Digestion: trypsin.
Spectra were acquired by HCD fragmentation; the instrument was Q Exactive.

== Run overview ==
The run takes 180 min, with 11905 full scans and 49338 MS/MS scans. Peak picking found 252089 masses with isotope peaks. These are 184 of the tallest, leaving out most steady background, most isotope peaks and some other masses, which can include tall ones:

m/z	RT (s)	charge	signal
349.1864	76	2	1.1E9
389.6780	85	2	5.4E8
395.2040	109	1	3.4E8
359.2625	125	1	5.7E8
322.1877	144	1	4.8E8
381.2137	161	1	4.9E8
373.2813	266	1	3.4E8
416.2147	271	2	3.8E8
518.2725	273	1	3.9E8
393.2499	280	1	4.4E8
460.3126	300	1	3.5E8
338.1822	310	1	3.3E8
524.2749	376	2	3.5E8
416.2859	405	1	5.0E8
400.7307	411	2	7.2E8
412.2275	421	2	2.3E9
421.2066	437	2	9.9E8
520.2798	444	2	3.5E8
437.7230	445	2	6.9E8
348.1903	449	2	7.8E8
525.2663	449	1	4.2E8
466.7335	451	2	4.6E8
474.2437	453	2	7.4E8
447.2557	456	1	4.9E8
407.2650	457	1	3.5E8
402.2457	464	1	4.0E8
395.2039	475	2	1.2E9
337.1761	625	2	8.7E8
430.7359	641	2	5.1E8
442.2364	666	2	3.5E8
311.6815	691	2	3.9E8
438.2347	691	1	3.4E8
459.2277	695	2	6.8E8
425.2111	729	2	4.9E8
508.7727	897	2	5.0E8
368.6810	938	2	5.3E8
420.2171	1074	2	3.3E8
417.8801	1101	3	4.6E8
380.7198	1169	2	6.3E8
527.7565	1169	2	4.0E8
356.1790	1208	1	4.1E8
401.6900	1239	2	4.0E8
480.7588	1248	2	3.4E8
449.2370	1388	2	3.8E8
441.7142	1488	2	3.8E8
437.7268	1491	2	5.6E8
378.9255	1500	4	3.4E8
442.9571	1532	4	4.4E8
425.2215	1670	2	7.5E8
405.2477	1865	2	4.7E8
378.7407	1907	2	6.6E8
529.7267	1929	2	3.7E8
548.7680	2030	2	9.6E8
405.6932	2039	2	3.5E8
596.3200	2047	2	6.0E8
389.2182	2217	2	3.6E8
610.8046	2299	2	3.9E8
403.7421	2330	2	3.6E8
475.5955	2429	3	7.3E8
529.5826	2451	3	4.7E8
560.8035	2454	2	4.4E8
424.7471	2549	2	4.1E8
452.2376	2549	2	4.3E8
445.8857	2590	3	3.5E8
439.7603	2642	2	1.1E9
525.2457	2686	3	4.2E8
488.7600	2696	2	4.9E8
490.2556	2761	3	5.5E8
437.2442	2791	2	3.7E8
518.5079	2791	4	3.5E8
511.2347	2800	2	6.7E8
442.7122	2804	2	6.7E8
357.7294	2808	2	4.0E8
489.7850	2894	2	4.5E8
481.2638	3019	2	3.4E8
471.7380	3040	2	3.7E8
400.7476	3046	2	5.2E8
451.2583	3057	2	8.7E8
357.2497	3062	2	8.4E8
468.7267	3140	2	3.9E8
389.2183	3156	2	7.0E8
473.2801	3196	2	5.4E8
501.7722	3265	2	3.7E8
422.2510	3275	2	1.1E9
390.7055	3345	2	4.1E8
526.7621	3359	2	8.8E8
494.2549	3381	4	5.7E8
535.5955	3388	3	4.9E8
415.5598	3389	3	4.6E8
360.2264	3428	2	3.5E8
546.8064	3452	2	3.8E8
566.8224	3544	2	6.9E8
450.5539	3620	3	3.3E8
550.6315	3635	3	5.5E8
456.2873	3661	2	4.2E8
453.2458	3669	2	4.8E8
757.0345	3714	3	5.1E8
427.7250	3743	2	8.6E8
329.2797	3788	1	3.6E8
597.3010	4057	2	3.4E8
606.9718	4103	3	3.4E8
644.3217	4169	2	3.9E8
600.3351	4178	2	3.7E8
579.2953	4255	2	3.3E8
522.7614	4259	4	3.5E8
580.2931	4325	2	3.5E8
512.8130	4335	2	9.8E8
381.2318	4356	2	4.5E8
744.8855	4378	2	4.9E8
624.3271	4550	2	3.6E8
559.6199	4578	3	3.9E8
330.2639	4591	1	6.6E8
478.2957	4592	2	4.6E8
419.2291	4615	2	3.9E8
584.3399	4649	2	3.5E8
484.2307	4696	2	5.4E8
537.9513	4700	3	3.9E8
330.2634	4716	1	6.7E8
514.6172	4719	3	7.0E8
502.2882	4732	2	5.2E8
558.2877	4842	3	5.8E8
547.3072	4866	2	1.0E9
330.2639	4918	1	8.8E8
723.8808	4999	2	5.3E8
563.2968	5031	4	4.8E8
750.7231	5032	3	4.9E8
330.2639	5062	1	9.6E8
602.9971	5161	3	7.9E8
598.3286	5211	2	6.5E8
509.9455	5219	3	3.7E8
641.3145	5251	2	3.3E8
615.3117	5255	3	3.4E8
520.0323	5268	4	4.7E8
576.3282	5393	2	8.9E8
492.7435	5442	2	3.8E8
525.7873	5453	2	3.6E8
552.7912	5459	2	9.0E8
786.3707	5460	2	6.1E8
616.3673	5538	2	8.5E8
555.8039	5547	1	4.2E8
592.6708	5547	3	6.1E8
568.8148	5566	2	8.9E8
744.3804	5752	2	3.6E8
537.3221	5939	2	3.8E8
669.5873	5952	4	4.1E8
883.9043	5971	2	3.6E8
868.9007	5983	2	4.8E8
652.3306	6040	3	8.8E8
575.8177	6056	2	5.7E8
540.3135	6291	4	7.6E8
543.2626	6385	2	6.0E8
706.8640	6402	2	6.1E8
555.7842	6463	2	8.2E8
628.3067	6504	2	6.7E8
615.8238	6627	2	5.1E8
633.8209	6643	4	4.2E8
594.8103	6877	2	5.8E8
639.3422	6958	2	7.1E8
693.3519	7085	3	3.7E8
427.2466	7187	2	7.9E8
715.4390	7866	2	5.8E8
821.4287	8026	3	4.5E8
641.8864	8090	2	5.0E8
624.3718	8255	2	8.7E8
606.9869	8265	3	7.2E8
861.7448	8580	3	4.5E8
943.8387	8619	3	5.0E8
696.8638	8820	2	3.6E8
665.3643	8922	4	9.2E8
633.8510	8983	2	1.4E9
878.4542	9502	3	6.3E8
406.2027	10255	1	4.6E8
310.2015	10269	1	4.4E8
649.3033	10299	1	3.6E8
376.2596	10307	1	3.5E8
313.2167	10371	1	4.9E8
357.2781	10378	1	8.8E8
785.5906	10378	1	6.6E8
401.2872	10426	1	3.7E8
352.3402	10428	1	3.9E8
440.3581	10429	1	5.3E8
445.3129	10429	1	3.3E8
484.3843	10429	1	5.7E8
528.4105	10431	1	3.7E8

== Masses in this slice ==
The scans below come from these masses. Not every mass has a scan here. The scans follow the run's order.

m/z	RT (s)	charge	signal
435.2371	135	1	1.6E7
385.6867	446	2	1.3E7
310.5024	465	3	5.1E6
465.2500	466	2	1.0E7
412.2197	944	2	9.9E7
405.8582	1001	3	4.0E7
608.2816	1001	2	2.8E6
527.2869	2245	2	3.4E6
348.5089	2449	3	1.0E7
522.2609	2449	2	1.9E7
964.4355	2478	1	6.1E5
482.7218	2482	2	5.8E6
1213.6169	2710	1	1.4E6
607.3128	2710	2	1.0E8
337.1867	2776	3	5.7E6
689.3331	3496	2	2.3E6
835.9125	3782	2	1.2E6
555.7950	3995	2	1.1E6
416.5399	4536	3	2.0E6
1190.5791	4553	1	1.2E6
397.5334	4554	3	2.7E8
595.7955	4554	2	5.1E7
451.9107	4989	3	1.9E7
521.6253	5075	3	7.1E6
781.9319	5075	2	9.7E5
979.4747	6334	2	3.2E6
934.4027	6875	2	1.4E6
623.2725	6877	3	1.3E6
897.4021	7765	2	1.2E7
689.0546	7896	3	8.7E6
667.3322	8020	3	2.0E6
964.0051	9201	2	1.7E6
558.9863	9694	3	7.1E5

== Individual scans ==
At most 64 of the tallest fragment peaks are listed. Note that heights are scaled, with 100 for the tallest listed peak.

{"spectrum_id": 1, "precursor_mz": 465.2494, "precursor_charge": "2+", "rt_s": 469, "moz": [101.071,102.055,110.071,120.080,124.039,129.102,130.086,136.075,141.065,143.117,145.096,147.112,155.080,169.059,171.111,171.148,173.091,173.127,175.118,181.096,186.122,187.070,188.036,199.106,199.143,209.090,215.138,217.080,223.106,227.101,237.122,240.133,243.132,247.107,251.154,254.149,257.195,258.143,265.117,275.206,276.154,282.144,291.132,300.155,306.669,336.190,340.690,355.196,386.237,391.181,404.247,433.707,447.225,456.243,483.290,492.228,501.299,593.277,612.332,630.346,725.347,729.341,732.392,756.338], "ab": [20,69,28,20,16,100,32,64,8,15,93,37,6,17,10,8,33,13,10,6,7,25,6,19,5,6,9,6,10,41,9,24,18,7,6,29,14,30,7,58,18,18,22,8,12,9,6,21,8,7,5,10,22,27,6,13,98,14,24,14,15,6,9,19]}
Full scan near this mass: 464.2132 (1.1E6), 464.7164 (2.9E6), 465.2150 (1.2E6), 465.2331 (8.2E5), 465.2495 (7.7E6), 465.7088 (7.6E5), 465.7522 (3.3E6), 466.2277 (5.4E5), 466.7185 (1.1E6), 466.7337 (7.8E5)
Fragment matches:
y1 +K: 147.112
y2 +K: 275.206
y3 +E: 404.247
y4 +P: 501.299
y4 2+: 251.154
b2 +EI: 243.132
y1-H2O: 129.102
y1-NH3: 130.086
y2-H2O: 257.195
y3-H2O: 386.237
y4-H2O: 483.290
a1: 102.055
a2: 215.138
p-H2O 2+: 456.243
internal IDA: 300.155
internal PEK: 355.196
Putative IDs:
1. EIDAPEKK: 0.85

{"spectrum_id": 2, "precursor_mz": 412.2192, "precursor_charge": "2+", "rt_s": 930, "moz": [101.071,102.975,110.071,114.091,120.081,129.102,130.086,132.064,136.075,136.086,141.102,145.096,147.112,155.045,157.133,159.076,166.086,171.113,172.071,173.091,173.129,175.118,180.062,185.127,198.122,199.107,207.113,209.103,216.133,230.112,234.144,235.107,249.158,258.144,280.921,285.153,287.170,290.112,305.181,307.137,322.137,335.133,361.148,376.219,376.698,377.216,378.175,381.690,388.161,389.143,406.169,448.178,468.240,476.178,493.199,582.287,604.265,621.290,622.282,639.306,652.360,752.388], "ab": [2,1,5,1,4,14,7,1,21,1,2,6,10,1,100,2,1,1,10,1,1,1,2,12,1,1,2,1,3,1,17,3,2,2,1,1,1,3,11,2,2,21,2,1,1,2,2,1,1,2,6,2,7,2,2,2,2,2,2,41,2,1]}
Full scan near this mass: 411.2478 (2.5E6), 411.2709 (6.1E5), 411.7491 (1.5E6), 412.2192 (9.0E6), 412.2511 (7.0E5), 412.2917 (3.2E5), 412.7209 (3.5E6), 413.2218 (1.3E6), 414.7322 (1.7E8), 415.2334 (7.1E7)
Fragment matches:
y1 +K: 147.112
y2 +S: 234.144
y3 +A: 305.181
y4 +Y: 468.240
y5 +N: 582.287
y6 +G: 639.306
y7 +I: 752.388
y7 2+: 376.698
b2 +AI: 185.127
y1-H2O: 129.102
y1-NH3: 130.086
y2-H2O: 216.133
y3-H2O: 287.170
y6-H2O: 621.290
y6-NH3: 622.282
a2: 157.133
internal AS: 159.076
internal IG: 171.113
internal GN: 172.071
internal YA-CO: 207.113
internal YA: 235.107
internal IGN: 285.153
internal YAS: 322.137
internal GNY: 335.133
internal GNYA: 406.169
immonium Y: 136.075
Putative IDs:
1. AIGNYASK: 0.99

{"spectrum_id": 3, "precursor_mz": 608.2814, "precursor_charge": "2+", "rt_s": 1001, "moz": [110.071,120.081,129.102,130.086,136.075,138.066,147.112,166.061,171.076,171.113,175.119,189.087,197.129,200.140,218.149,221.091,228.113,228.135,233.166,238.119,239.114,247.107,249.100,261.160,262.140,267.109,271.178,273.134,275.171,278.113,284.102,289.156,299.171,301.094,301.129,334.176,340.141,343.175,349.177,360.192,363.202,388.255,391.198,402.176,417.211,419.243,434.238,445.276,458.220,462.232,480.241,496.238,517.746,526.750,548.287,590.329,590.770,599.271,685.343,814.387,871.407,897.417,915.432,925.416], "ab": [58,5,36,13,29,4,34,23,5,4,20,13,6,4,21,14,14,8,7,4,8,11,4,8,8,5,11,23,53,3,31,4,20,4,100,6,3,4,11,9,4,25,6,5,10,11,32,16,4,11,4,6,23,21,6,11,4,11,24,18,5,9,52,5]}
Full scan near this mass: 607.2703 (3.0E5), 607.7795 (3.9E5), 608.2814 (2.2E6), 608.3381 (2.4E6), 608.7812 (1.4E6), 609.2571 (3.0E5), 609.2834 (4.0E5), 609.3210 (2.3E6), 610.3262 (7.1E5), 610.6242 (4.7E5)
Fragment matches:
y1 +R: 175.119
y3 +ML: 419.243
y4 +E: 548.287
y5 +H: 685.343
y5 2+: 343.175
y6 +E: 814.387
y7 +T: 915.432
y7 2+: 458.220
y8 2+ +H: 526.750
b2 +YH: 301.129
b3 +T: 402.176
y2-NH3: 271.178
y7-H2O: 897.417
y8-H2O 2+: 517.746
a2: 273.134
p-H2O 2+: 599.271
internal HT: 239.114
internal EH-H2O: 249.100
internal EH: 267.109
immonium H: 110.071
immonium Y: 136.075
Putative IDs:
1. YHTEHEMLR: 0.99

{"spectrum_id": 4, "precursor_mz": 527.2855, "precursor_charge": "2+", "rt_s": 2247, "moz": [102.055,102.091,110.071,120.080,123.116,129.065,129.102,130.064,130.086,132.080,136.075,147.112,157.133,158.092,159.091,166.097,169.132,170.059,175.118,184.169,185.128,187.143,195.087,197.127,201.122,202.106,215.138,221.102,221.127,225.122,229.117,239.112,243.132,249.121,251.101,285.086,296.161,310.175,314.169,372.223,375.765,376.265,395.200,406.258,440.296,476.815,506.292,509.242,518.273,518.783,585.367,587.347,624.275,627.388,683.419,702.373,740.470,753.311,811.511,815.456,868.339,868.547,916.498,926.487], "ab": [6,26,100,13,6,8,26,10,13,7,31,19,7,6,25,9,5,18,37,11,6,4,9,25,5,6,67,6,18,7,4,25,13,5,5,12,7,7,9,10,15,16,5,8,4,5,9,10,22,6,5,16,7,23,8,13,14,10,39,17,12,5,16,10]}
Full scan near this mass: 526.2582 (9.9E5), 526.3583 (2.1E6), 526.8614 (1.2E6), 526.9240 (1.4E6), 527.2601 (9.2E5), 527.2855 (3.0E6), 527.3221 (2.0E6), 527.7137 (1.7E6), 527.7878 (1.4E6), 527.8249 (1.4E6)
Fragment matches:
y1 +R: 175.118
y5: 587.347
y6 +D: 702.373
y7 +I: 815.456
y8 +T: 916.498
b2 +HT: 239.112
y1-NH3: 158.092
b2-H2O: 221.102
internal DVV: 314.169
immonium H: 110.071
Putative IDs:
1. HTIDVVVDR: 0.90

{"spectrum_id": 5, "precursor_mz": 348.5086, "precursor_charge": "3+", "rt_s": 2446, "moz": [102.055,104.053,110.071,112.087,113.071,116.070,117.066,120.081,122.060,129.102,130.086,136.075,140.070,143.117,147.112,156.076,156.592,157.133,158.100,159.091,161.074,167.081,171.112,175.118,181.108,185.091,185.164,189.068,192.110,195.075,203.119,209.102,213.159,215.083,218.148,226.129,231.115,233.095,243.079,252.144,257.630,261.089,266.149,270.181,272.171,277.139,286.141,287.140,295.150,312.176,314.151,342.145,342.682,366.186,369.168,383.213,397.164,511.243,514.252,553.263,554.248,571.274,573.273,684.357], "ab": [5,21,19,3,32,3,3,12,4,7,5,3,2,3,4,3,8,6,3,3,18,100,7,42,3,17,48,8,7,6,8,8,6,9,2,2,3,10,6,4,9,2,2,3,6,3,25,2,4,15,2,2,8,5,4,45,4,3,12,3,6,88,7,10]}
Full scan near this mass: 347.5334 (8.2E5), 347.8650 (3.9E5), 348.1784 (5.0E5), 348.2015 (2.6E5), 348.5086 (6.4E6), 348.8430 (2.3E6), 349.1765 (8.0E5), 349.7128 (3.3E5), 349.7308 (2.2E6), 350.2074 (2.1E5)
Fragment matches:
y1 +R: 175.118
y2 +H: 312.176
y2 2+: 156.592
y3 +A: 383.213
y3 2+: 192.110
y4 +M: 514.252
y4 2+: 257.630
y5 +G: 571.274
y5 2+: 286.141
y6 +I: 684.357
y6 2+: 342.682
b2 +EM: 261.089
y2-NH3: 295.150
y3-NH3: 366.186
y5-NH3: 554.248
b2-H2O: 243.079
b3-H2O: 342.145
a1: 102.055
a2: 233.095
internal IG-CO: 143.117
internal GM-CO: 161.074
internal IG: 171.112
internal AH-CO: 181.108
internal VI-CO: 185.164
internal GM: 189.068
internal MV-CO: 203.119
internal AH: 209.102
internal VI: 213.159
internal MV: 231.115
internal VIG: 270.181
internal GMAH: 397.164
immonium M: 104.053
immonium H: 110.071
immonium R-NH3: 112.087
Putative IDs:
1. EMVIGMAHR: 0.99

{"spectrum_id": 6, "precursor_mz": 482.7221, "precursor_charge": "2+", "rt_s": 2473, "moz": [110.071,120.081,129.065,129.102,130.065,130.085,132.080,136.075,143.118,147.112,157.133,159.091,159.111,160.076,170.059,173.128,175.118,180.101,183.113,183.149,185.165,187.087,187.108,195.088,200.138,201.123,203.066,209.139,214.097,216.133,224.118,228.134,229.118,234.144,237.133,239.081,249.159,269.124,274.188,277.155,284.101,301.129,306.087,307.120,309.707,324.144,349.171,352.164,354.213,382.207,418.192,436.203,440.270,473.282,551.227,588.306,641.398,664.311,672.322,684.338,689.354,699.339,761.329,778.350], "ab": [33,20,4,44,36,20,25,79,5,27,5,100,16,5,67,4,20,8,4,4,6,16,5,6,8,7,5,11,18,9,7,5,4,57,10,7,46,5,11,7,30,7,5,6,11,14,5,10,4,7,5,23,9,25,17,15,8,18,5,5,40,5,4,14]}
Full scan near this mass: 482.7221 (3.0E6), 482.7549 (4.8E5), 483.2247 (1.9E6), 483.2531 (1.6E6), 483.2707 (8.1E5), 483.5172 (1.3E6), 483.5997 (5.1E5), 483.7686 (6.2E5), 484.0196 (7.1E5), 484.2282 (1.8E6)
Fragment matches:
y1 +K: 147.112
y2 +S: 234.144
y3 +D: 349.171
y4 +S: 436.203
y5 +D: 551.227
y6 +L: 664.311
y7 +N: 778.350
b2 +WN: 301.129
y1-H2O: 129.102
y1-NH3: 130.085
y2-H2O: 216.133
y4-H2O: 418.192
y6-NH3 2+: 324.144
y7-NH3: 761.329
b2-NH3: 284.101
immonium W: 159.091
Putative IDs:
1. WNLDSDSK: 0.99

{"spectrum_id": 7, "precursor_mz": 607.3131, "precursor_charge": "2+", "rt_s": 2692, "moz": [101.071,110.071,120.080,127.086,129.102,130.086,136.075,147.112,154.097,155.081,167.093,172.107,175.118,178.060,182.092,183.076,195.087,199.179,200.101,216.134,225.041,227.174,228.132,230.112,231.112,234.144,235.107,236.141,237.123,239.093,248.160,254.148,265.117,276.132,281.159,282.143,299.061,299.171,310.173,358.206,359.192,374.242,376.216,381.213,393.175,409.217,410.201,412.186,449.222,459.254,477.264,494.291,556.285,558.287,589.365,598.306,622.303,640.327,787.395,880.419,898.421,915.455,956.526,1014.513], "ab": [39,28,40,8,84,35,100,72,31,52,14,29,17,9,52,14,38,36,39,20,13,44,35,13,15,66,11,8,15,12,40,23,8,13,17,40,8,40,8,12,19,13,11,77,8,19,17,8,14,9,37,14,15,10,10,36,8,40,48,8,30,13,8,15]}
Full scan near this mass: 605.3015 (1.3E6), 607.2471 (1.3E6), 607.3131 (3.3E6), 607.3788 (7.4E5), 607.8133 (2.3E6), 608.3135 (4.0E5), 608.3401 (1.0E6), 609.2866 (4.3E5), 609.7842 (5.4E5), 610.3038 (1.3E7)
Fragment matches:
y1 +K: 147.112
y2 +T: 248.160
y3 +Q: 376.216
y4 +T: 477.264
y5 +Y: 640.327
y6 +F: 787.395
y7 +Q: 915.455
y8 +V: 1014.513
b2 +QA: 200.101
b3 +V: 299.171
y1-H2O: 129.102
y1-NH3: 130.086
y3-H2O: 358.206
y3-NH3: 359.192
y4-H2O: 459.254
y7-NH3: 898.421
y7-H2O 2+: 449.222
b2-H2O: 182.092
b2-NH3: 183.076
b3-H2O: 281.159
b3-NH3: 282.143
b4-H2O: 409.217
b4-NH3: 410.201
b5-H2O: 556.285
a1: 101.071
a2: 172.107
p-H2O 2+: 598.306
internal VQ: 228.132
internal TQ: 230.112
internal YT-CO: 237.123
internal YT: 265.117
internal QF: 276.132
internal YTQ: 393.175
internal FYT: 412.186
immonium F: 120.080
immonium Y: 136.075
Putative IDs:
1. QAVQFYTQTK: 0.99

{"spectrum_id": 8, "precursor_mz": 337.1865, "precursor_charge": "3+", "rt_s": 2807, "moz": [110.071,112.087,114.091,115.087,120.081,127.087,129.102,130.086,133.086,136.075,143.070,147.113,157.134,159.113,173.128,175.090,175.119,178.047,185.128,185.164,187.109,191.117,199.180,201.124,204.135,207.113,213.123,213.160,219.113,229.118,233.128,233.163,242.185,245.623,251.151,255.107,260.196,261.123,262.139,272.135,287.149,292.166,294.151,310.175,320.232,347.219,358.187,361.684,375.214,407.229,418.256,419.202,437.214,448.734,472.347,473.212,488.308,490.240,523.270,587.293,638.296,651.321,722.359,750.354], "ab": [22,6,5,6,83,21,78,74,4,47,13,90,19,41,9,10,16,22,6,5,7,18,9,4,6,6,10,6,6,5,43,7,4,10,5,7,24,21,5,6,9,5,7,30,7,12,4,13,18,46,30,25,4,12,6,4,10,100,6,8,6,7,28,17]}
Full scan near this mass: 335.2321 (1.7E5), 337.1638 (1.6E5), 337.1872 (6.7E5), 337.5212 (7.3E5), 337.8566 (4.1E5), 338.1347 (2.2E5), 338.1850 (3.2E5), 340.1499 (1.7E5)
Fragment matches: none
Putative IDs: unidentified

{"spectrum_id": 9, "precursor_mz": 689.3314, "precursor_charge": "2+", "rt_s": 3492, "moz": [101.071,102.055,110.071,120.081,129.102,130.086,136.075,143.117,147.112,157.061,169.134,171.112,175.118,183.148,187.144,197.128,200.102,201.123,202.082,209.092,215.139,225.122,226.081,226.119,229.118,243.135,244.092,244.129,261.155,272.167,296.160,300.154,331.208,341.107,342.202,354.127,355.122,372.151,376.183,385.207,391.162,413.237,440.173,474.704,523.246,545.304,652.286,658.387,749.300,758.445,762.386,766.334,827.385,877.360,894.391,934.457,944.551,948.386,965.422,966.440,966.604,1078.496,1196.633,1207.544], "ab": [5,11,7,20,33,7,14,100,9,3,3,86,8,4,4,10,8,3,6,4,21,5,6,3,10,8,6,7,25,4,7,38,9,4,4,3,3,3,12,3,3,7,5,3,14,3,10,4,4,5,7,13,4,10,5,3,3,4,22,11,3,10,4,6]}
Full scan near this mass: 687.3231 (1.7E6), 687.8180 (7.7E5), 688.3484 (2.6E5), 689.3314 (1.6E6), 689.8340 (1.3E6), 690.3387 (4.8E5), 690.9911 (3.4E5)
Fragment matches:
y1 +K: 147.112
y2 +N: 261.155
y3 +D: 376.183
y4 +F: 523.246
y5 +E: 652.286
y6 +N: 766.334
y7 +Q: 894.391
y8 +A: 965.422
y9 +L: 1078.496
y10 +E: 1207.544
b2 +AV: 171.112
b3 +E: 300.154
b4 +L: 413.237
y1-H2O: 129.102
y1-NH3: 130.086
y2-NH3: 244.129
y6-NH3: 749.300
y7-NH3: 877.360
y8-NH3 2+: 474.704
a2: 143.117
internal AQ: 200.102
internal VE-CO: 201.123
internal EL-CO: 215.139
internal EL-H2O: 225.122
internal NE-H2O: 226.081
internal VE: 229.118
internal EL: 243.135
internal NE: 244.092
internal VEL: 342.202
internal QNE: 372.151
internal NEF: 391.162
immonium Q: 101.071
immonium E: 102.055
immonium F: 120.081
Putative IDs:
1. AVELAQNEFDNK: 0.99

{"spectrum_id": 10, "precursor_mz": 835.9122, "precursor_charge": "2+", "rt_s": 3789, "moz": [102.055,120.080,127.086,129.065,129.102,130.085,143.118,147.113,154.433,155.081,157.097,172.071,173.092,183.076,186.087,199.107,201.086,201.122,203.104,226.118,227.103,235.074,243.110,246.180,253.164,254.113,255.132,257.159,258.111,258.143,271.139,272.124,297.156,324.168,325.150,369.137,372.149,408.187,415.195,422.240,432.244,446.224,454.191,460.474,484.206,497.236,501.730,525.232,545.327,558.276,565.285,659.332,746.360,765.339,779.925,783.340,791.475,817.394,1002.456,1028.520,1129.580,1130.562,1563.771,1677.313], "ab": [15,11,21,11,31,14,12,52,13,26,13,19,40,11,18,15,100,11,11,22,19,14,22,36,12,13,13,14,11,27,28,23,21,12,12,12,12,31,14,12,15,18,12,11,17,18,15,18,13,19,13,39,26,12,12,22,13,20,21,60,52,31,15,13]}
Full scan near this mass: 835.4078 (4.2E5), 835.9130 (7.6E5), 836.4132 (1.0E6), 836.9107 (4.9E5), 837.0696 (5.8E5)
Fragment matches:
y1 +K: 147.113
y2 +V: 246.180
y4 +AD: 432.244
y5 +I: 545.327
y9: 1028.520
y10 +T: 1129.580
y10 2+: 565.285
b2 +AE: 201.086
b3 +A: 272.124
y1-H2O: 129.102
y1-NH3: 130.085
b2-H2O: 183.076
b3-H2O: 254.113
b4-NH3: 369.137
b6-NH3: 525.232
a2: 173.092
internal ANG: 243.110
internal GVT: 258.143
internal NGV: 271.139
internal EANG: 372.149
internal PEEQ: 484.206
immonium E: 102.055
Putative IDs:
1. AEANGVTPEEQIADVK: 0.99

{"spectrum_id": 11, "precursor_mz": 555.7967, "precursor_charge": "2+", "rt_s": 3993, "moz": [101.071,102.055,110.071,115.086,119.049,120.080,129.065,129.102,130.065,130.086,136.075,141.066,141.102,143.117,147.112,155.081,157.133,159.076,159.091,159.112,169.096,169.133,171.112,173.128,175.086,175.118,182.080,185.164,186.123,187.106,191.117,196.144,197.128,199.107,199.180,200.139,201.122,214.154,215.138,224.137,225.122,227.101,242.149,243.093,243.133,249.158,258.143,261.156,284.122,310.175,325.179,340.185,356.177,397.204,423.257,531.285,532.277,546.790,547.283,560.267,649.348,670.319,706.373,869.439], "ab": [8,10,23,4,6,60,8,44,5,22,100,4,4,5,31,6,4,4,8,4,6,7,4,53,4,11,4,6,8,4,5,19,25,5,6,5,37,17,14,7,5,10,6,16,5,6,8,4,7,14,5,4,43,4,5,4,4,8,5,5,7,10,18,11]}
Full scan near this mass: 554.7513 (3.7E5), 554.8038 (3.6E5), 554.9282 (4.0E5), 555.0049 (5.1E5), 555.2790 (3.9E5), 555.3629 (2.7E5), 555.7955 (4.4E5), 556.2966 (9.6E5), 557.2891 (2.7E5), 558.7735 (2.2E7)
Fragment matches:
y1 +K: 147.112
y2 +Y: 310.175
y3 +L: 423.257
y5 +PE: 649.348
y5 2+: 325.179
y6 +G: 706.373
y7 +Y: 869.439
b2 +QL: 242.149
y1-H2O: 129.102
y1-NH3: 130.086
b2-H2O: 224.137
b2-NH3: 225.122
b6-H2O: 670.319
a1: 101.071
a2: 214.154
p-H2O 2+: 546.790
p-NH3 2+: 547.283
internal GPE: 284.122
internal PEL: 340.185
internal GPEL: 397.204
immonium E: 102.055
immonium Y: 136.075
Putative IDs:
1. QLYGPELYK: 0.90

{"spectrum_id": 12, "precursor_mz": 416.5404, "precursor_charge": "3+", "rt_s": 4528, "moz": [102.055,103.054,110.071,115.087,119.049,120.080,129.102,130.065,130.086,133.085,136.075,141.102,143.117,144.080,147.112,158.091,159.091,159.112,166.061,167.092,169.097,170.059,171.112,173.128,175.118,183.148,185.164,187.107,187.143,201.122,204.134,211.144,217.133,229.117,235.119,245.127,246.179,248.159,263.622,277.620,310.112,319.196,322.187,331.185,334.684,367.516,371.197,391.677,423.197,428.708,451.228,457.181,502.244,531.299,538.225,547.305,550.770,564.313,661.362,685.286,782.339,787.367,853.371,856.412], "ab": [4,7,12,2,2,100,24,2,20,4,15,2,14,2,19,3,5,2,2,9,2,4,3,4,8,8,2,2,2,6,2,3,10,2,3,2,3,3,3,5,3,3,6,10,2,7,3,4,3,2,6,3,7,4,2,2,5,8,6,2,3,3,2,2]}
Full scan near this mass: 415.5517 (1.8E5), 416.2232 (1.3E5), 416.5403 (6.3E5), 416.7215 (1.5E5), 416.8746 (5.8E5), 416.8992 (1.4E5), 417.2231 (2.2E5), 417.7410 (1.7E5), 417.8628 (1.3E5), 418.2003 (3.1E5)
Fragment matches:
y1 +K: 147.112
y2 +T: 248.159
y3 +A: 319.196
y5 +LD: 547.305
y6 2+ +H[Carbamidomethyl]: 371.197
y7 +D: 856.412
y7 2+: 428.708
y8 2+ +F: 502.244
y9 2+ +P: 550.770
y9 3+: 367.516
b2 +FP: 245.127
y1-H2O: 129.102
y1-NH3: 130.086
a2: 217.133
internal LD-CO: 201.122
internal LD: 229.117
internal DH[Carbamidomethyl]: 310.112
internal DH[Carbamidomethyl]L: 423.197
internal FDH[Carbamidomethyl]: 457.181
internal DH[Carbamidomethyl]LD: 538.225
internal PFDH[Carbamidomethyl]LD: 782.339
immonium H: 110.071
immonium F: 120.080
Putative IDs:
1. FPFDH[Carbamidomethyl]LDATK: 0.85

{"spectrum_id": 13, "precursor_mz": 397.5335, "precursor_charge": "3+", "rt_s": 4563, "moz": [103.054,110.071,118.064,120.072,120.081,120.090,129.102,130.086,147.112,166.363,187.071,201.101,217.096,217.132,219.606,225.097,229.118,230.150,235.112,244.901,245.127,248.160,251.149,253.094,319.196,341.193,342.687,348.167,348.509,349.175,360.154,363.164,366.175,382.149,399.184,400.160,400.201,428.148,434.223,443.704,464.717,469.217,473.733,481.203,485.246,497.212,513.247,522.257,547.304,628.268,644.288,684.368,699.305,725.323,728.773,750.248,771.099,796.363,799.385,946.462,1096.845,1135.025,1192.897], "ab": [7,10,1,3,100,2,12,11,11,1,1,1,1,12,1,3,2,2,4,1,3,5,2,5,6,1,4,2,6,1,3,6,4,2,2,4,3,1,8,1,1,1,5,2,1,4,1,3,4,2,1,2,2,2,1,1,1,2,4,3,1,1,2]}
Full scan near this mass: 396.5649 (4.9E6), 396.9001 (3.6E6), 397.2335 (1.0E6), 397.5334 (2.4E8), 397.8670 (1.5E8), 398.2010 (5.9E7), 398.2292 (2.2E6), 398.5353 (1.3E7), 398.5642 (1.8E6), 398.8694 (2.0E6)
Against scan 12, the neutral mass is about 57.02 Da lighter. Recurring here: scan 12's b2, y1, y2, y3 and y5. Shifted by that mass, divided by the ion's charge: scan 12's y6 2+ to 342.687, y7 to 799.385, y7 2+ to 400.201, y8 2+ to 473.733, y9 2+ to 522.257.
Fragment matches:
y1 +K: 147.112
y2 +T: 248.160
y3 +A: 319.196
y4 +D: 434.223
y5 +L: 547.304
y6 +H: 684.368
y6 2+: 342.687
y7 +D: 799.385
y7 2+: 400.201
y8 +F: 946.462
y8 2+: 473.733
y9 2+ +P: 522.257
y9 3+: 348.509
b2 +FP: 245.127
b5 +FDH: 644.288
y1-H2O: 129.102
y1-NH3: 130.086
y2-H2O: 230.150
y9-H2O 2+: 513.247
a2: 217.132
internal DA: 187.071
internal DH-CO: 225.097
internal LD: 229.118
internal HL: 251.149
internal DH: 253.094
internal PFD: 360.154
internal DHL: 366.175
internal FDH: 400.160
internal DHLD: 481.203
internal PFDH: 497.212
internal PFDHLD: 725.323
immonium H: 110.071
immonium F: 120.081
Putative IDs:
1. FPFDHLDATK: 0.99

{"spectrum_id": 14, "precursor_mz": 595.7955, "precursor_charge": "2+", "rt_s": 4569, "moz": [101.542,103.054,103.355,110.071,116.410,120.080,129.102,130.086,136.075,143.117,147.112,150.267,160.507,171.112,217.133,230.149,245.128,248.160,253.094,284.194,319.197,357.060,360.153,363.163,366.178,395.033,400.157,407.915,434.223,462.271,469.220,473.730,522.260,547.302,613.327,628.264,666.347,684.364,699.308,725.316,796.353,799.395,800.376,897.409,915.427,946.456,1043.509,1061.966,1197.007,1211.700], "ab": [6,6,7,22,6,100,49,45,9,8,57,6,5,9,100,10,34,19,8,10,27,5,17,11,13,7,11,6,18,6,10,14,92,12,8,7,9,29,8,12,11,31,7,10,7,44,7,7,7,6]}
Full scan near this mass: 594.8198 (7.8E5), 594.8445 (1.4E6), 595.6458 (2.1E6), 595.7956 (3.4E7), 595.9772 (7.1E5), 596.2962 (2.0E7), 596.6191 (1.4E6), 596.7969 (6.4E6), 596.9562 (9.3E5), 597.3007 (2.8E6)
Same neutral mass as scan 13, in a different charge state and at about the same time. The peaks in common include that scan's y3, y4, y5, y6, y7, y8, y8 2+ and y9 2+.
Fragment matches:
y1 +K: 147.112
y2 +T: 248.160
y3 +A: 319.197
y4 +D: 434.223
y5 +L: 547.302
y6 +H: 684.364
y7 +D: 799.395
y8 +F: 946.456
y8 2+: 473.730
y9 +P: 1043.509
y9 2+: 522.260
b2 +FP: 245.128
y1-H2O: 129.102
y1-NH3: 130.086
y2-H2O: 230.149
y6-H2O: 666.347
a2: 217.133
internal DH: 253.094
internal PFD: 360.153
internal DHL: 366.178
internal FDH: 400.157
immonium H: 110.071
immonium F: 120.080
Putative IDs:
1. FPFDHLDATK: 0.99

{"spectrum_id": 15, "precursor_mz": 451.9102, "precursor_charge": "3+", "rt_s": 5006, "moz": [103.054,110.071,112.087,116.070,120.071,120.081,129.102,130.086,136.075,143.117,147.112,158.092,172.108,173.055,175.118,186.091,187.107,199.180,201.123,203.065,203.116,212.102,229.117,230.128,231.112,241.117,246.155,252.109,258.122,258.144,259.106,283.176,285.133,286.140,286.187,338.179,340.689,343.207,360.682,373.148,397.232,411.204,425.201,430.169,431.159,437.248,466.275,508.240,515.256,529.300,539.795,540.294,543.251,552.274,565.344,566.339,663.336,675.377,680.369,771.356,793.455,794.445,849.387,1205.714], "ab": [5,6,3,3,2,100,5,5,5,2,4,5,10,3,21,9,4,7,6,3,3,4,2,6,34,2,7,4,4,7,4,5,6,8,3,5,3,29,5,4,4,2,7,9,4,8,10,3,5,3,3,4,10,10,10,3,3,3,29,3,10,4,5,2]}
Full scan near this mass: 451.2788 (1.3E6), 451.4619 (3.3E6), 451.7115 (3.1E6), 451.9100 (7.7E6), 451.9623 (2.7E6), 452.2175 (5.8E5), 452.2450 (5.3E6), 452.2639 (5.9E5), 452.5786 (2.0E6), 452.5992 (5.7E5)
Fragment matches: none
Putative IDs: not identified

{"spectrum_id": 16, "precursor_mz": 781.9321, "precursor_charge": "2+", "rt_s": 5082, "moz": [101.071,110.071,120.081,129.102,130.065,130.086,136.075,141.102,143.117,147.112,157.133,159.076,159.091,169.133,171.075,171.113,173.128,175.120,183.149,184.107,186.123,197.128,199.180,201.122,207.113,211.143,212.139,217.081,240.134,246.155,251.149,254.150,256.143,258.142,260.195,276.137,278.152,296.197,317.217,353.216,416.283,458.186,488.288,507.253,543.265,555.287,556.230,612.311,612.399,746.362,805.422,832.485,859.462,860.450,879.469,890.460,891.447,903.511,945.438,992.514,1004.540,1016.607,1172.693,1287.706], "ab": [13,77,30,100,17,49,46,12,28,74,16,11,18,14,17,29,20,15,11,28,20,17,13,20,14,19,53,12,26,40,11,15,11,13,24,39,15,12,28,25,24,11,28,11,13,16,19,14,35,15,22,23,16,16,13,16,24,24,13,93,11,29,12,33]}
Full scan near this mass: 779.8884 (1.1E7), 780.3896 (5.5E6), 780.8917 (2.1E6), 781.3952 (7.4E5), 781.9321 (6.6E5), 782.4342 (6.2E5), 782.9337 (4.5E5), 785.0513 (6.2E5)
Fragment matches:
y1 +K: 147.112
y2 +I: 260.195
y3 +G: 317.217
y4 +V: 416.283
y6 +PV: 612.399
y8 +GY: 832.485
y9 +A: 903.511
y10 +L: 1016.607
y12 +GV: 1172.693
y13 +N[Deamidated]: 1287.706
b2 +M[Oxidation]K: 276.137
y1-H2O: 129.102
y1-NH3: 130.086
b2-CH4SO: 212.139
internal PVV: 296.197
internal PVVG: 353.216
immonium Y: 136.075
Putative IDs:
1. M[Oxidation]KN[Deamidated]GVLAGYPVVGIK: 0.99

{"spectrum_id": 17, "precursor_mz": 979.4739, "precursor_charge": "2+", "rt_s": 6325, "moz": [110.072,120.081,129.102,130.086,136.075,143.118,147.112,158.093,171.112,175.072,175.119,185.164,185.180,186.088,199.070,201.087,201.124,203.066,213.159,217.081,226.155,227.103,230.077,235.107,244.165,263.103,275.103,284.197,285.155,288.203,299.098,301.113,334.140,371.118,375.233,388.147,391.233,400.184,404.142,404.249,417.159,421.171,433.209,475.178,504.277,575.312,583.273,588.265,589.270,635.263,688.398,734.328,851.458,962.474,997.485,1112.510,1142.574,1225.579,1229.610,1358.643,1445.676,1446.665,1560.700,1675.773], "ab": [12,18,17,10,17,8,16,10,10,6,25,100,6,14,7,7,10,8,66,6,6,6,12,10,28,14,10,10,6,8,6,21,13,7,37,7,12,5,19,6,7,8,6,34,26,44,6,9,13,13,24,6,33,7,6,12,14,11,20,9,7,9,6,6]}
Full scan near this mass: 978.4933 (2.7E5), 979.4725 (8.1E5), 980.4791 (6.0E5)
Fragment matches:
y1 +R: 175.119
y2 +I: 288.203
y3 +S: 375.233
y4 +E: 504.277
y5 +A: 575.312
y6 +L: 688.398
y7 +Y: 851.458
y9 +YQ: 1142.574
y10 +S: 1229.610
y11 +E: 1358.643
y12 +S: 1445.676
y13 +D: 1560.700
b2 +LV: 213.159
b3 +A: 284.197
y1-NH3: 158.093
y8-NH3: 962.474
b6-NH3: 583.273
a2: 185.164
internal VA-CO: 143.118
internal VA: 171.112
internal DS-CO: 175.072
internal AN: 186.088
internal SE-H2O: 199.070
internal AE: 201.087
internal SI: 201.124
internal DS: 203.066
internal SE: 217.081
internal ND: 230.077
internal VAN: 285.155
internal AND: 301.113
internal ANDS: 388.147
immonium Y: 136.075
Putative IDs:
1. LVANDSESYQYLAESIR: 0.99

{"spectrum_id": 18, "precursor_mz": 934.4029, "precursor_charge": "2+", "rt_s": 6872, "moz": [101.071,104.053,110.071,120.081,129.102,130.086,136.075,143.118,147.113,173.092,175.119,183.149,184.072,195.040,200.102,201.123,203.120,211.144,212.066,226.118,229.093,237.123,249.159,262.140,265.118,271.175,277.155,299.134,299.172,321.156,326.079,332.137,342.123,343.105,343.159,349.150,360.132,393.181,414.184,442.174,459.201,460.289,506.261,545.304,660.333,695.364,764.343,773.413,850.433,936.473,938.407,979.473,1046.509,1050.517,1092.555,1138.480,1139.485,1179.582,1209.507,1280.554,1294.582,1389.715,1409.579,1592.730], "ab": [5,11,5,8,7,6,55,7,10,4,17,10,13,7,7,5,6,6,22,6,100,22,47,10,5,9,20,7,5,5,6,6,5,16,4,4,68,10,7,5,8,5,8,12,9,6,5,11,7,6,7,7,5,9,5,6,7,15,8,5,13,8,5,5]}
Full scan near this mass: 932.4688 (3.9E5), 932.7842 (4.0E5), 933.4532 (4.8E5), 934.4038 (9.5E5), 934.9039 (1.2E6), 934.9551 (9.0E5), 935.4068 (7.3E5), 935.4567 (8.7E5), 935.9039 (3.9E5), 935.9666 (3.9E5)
Fragment matches:
y1 +K: 147.113
y2 +D: 262.140
y3 +M: 393.181
y4 +L: 506.261
y6 +EE: 764.343
y8 +SS: 938.407
y10 +AE: 1138.480
y11 +A: 1209.507
y12 +A: 1280.554
y13 +E: 1409.579
b2 +NN: 229.093
b3 +M: 360.132
b4 +V: 459.201
y1-H2O: 129.102
y1-NH3: 130.086
b2-NH3: 212.066
b3-H2O: 342.123
b3-NH3: 343.105
b4-NH3: 442.174
a3: 332.137
internal EAAA: 343.159
immonium M: 104.053
y10 isotope: 1139.485
Putative IDs:
1. NNMVEAAAESSEELMDK: 0.99

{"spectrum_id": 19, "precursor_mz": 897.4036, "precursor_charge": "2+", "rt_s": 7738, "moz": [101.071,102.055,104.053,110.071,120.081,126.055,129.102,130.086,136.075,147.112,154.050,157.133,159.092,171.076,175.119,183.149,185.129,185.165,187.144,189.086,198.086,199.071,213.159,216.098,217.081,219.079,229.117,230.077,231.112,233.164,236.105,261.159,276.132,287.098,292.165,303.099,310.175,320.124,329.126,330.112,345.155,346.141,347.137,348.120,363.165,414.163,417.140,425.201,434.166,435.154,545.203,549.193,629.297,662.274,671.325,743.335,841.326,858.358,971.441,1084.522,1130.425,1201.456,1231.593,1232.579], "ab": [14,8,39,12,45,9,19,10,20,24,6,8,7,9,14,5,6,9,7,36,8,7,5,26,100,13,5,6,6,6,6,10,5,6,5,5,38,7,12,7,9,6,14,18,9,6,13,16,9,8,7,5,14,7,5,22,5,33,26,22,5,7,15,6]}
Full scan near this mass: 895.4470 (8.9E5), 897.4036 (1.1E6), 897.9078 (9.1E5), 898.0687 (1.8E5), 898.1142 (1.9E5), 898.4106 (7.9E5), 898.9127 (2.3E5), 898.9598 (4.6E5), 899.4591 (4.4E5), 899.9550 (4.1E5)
Fragment matches:
y1 +K: 147.112
y2 +Y: 310.175
y3 +D: 425.201
y5 +GF: 629.297
y6 +N: 743.335
y7 +D: 858.358
y8 +I: 971.441
y9 +L: 1084.522
y10 +F: 1231.593
b2 +SE: 217.081
b3 +M: 348.120
b4 +S: 435.154
y1-H2O: 129.102
y1-NH3: 130.086
y2-H2O: 292.165
y7-NH3: 841.326
y11-H2O 2+: 671.325
b2-H2O: 199.071
b3-H2O: 330.112
b4-H2O: 417.140
b5-H2O: 545.203
a2: 189.086
a3: 320.124
internal SQ-H2O: 198.086
internal SQ: 216.098
internal MS: 219.079
internal ID: 229.117
internal DN: 230.077
internal FL-CO: 233.164
internal FL: 261.159
internal QF: 276.132
internal DNG: 287.098
internal MSQ-H2O: 329.126
internal SQF-H2O: 345.155
internal MSQ: 347.137
internal SQF: 363.165
internal DNGF: 434.166
immonium Q: 101.071
immonium E: 102.055
immonium M: 104.053
immonium F: 120.081
immonium Y: 136.075
Putative IDs:
1. SEMSQFLIDNGFDYK: 0.95

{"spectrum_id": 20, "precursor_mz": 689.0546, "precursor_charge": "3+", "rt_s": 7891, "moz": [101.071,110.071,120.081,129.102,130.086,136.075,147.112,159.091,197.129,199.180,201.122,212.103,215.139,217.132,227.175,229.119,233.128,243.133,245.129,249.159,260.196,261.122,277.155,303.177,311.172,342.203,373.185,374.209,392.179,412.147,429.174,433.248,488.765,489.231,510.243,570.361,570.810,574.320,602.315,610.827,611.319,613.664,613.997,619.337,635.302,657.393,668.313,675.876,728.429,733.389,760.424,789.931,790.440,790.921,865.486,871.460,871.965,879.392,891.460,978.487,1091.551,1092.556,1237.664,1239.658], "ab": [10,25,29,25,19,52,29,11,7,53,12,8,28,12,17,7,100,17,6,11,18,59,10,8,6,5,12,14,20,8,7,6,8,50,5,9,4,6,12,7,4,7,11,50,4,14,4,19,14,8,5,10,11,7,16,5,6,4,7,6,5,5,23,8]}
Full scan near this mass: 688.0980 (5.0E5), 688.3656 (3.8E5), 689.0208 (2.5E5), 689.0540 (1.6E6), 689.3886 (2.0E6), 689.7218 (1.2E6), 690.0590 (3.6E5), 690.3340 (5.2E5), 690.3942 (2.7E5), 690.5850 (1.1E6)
Fragment matches:
y1 +K: 147.112
y2 +L: 260.196
y5 +PNV: 570.361
y6 +S: 657.393
y7 +A: 728.429
y8 +H: 865.486
y8 2+: 433.248
y10 2+ +FQ: 570.810
y11 +P: 1237.664
y11 2+: 619.337
y12 2+ +I: 675.876
y13 2+ +D: 733.389
y14 2+ +L: 789.931
y15 2+ +Y: 871.460
y16 3+ +P: 613.664
b2 +LL: 227.175
y1-H2O: 129.102
y1-NH3: 130.086
y9-NH3 2+: 488.765
y11-NH3 2+: 610.827
a2: 199.180
internal LD-CO: 201.122
internal PN: 212.103
internal PF-CO: 217.132
internal LD: 229.119
internal PY-CO: 233.128
internal PF: 245.129
internal YL-CO: 249.159
internal PY: 261.122
internal YL: 277.155
internal PNV: 311.172
internal LDI: 342.203
internal PFQ: 373.185
internal LPY: 374.209
internal YLD: 392.179
internal PYLD: 489.231
internal PFQH: 510.243
internal PYLDI: 602.315
internal PFQHAS: 668.313
immonium Q: 101.071
immonium H: 110.071
immonium F: 120.081
immonium Y: 136.075
y16 3+ isotope: 613.997
y14 2+ isotope: 790.440
y15 2+ isotope: 871.965
Putative IDs:
1. LLPYLDIPFQHASPNVLK: 0.99

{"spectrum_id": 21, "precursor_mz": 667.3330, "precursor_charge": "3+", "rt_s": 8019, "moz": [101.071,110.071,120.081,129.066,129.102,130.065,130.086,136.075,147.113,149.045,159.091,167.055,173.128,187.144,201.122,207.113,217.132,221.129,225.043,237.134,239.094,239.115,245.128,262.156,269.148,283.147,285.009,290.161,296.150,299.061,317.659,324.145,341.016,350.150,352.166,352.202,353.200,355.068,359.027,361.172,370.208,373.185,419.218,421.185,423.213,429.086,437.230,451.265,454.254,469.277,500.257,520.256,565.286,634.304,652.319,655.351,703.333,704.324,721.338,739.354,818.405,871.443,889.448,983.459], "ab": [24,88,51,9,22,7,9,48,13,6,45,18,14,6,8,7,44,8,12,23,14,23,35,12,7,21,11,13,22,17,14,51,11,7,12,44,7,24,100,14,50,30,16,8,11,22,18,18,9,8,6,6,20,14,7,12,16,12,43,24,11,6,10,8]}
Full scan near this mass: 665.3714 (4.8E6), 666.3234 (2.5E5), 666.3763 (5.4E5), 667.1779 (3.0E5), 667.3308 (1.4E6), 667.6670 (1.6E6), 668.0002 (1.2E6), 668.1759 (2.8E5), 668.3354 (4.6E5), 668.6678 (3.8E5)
Fragment matches:
y3 +HTL: 370.208
y4 +V: 469.277
y5 +W: 655.351
y6 +Y: 818.405
y7 +A: 889.448
b2 +HW: 324.145
b3 +L: 437.230
b4 +Q: 565.286
b4 2+: 283.147
b5 +S: 652.319
b6 +S: 739.354
b8 +PF: 983.459
y3-H2O: 352.202
y4-H2O: 451.265
y7-H2O: 871.443
y8-H2O 2+: 500.257
b3-H2O: 419.218
b5-H2O: 634.304
b5-H2O 2+: 317.659
b6-H2O: 721.338
b6-H2O 2+: 361.172
a2: 296.150
internal PF-CO: 217.132
internal VH: 237.134
internal HT: 239.115
internal PF: 245.128
internal YW: 350.150
internal PFQ: 373.185
internal AYW: 421.185
internal WVH: 423.213
internal AYWV: 520.256
immonium Q: 101.071
immonium H: 110.071
immonium F: 120.081
immonium Y: 136.075
immonium W: 159.091
Putative IDs:
1. HWLQSSPFQAYWVHTL: 0.99

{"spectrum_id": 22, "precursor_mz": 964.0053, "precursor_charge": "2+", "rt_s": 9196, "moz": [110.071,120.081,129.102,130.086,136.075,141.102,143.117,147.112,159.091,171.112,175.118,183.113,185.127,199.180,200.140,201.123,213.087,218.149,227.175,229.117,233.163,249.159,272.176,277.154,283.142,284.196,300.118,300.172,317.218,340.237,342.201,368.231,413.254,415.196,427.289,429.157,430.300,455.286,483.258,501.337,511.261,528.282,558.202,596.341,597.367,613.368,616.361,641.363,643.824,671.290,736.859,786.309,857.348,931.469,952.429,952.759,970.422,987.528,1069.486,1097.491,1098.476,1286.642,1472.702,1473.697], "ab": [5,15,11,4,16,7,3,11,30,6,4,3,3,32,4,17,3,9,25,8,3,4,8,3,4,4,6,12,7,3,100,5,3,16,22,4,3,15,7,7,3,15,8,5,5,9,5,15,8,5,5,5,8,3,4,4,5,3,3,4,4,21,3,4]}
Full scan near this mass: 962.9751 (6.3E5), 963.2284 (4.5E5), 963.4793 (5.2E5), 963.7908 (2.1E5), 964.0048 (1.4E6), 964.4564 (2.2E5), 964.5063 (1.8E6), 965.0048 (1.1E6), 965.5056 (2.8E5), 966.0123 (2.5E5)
Fragment matches:
y1 +K: 147.112
y2 +A: 218.149
y3 +V: 317.218
y4 +I: 430.300
y5 +A: 501.337
y6 +D: 616.361
y9 +EEI: 987.528
y12 +PSD: 1286.642
y12 2+: 643.824
y13 2+ +W: 736.859
b2 +LI: 227.175
b3 +D: 342.201
b4 +I: 455.286
b5 +W: 641.363
y1-H2O: 129.102
y1-NH3: 130.086
y2-H2O: 200.140
y2-NH3: 201.123
a2: 199.180
a4: 427.289
a5: 613.368
internal VA-CO: 143.117
internal VA: 171.112
internal AI: 185.127
internal ID: 229.117
internal IW-CO: 272.176
internal AIV: 284.196
internal PSD: 300.118
internal IW: 300.172
internal DIW: 415.196
internal PSDE: 429.157
internal IDIW: 528.282
internal PSDEE: 558.202
internal PSDEEI: 671.290
immonium W: 159.091
Putative IDs:
1. LIDIWPSDEEIDAIVAK: 0.99

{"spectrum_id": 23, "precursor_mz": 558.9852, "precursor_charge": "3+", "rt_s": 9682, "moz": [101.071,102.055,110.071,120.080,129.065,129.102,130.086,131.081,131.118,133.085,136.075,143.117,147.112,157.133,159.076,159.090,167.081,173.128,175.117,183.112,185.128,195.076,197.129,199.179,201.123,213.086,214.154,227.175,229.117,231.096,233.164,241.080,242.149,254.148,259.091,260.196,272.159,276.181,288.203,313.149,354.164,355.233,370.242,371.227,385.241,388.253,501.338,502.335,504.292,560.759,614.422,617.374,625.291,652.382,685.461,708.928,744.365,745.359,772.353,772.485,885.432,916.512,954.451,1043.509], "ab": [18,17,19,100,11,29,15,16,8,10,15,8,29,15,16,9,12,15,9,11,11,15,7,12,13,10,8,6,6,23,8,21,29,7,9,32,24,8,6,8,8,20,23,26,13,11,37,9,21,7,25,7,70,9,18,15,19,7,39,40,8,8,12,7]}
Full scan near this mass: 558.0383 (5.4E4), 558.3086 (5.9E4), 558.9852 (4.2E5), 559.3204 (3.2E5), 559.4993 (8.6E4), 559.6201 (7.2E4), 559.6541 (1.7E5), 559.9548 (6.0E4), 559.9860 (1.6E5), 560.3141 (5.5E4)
Fragment matches:
y1 +K: 147.112
y2 +I: 260.196
y3 +Q: 388.253
y4 +I: 501.338
y5 +L: 614.422
y6 +A: 685.461
y7 +S: 772.485
y11 2+: 652.382
y12 2+ +L: 708.928
b2 +EE: 259.091
y1-H2O: 129.102
y1-NH3: 130.086
y3-H2O: 370.242
y3-NH3: 371.227
b2-H2O: 241.080
b3-H2O: 354.164
b5-H2O: 625.291
b5-H2O 2+: 313.149
b6-H2O: 772.353
b7-H2O: 885.432
b9-H2O: 1043.509
a1: 102.055
a2: 231.096
internal SA-CO: 131.081
internal AL-CO: 157.133
internal SA: 159.076
internal IS-CO: 173.128
internal IS-H2O: 183.112
internal AL: 185.128
internal LI-CO: 199.179
internal IS: 201.123
internal IQ-CO: 214.154
internal LI: 227.175
internal LD: 229.117
internal IQ: 242.149
internal ISA-H2O: 254.148
internal ISA: 272.159
internal LIQ: 355.233
internal ISAL: 385.241
internal RFIS: 504.292
immonium Q: 101.071
immonium F: 120.080
Putative IDs:
1. EELDRFISALIQIK: 0.99

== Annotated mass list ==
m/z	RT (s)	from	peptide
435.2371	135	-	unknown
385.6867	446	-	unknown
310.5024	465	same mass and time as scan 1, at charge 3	EIDAPEKK
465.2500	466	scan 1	EIDAPEKK
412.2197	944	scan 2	AIGNYASK
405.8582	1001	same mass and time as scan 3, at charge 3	YHTEHEMLR
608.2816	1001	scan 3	YHTEHEMLR
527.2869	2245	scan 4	HTIDVVVDR
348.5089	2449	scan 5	EMVIGMAHR
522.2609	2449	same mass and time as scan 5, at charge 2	EMVIGMAHR
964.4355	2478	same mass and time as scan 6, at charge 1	WNLDSDSK
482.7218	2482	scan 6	WNLDSDSK
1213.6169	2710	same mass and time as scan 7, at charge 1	QAVQFYTQTK
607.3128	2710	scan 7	QAVQFYTQTK
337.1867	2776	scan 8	unknown
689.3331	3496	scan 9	AVELAQNEFDNK
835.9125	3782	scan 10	AEANGVTPEEQIADVK
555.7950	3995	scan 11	QLYGPELYK
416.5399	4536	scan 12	FPFDH[Carbamidomethyl]LDATK
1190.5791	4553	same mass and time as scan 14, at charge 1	FPFDHLDATK
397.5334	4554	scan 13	FPFDHLDATK
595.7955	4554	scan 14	FPFDHLDATK
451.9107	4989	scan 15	unknown
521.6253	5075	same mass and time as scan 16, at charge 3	M[Oxidation]KN[Deamidated]GVLAGYPVVGIK
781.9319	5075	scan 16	M[Oxidation]KN[Deamidated]GVLAGYPVVGIK
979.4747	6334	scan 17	LVANDSESYQYLAESIR
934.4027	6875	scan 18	NNMVEAAAESSEELMDK
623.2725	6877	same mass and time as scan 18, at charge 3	NNMVEAAAESSEELMDK
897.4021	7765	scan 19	SEMSQFLIDNGFDYK
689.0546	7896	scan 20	LLPYLDIPFQHASPNVLK
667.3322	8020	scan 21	HWLQSSPFQAYWVHTL
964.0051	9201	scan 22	LIDIWPSDEEIDAIVAK
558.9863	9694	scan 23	EELDRFISALIQIK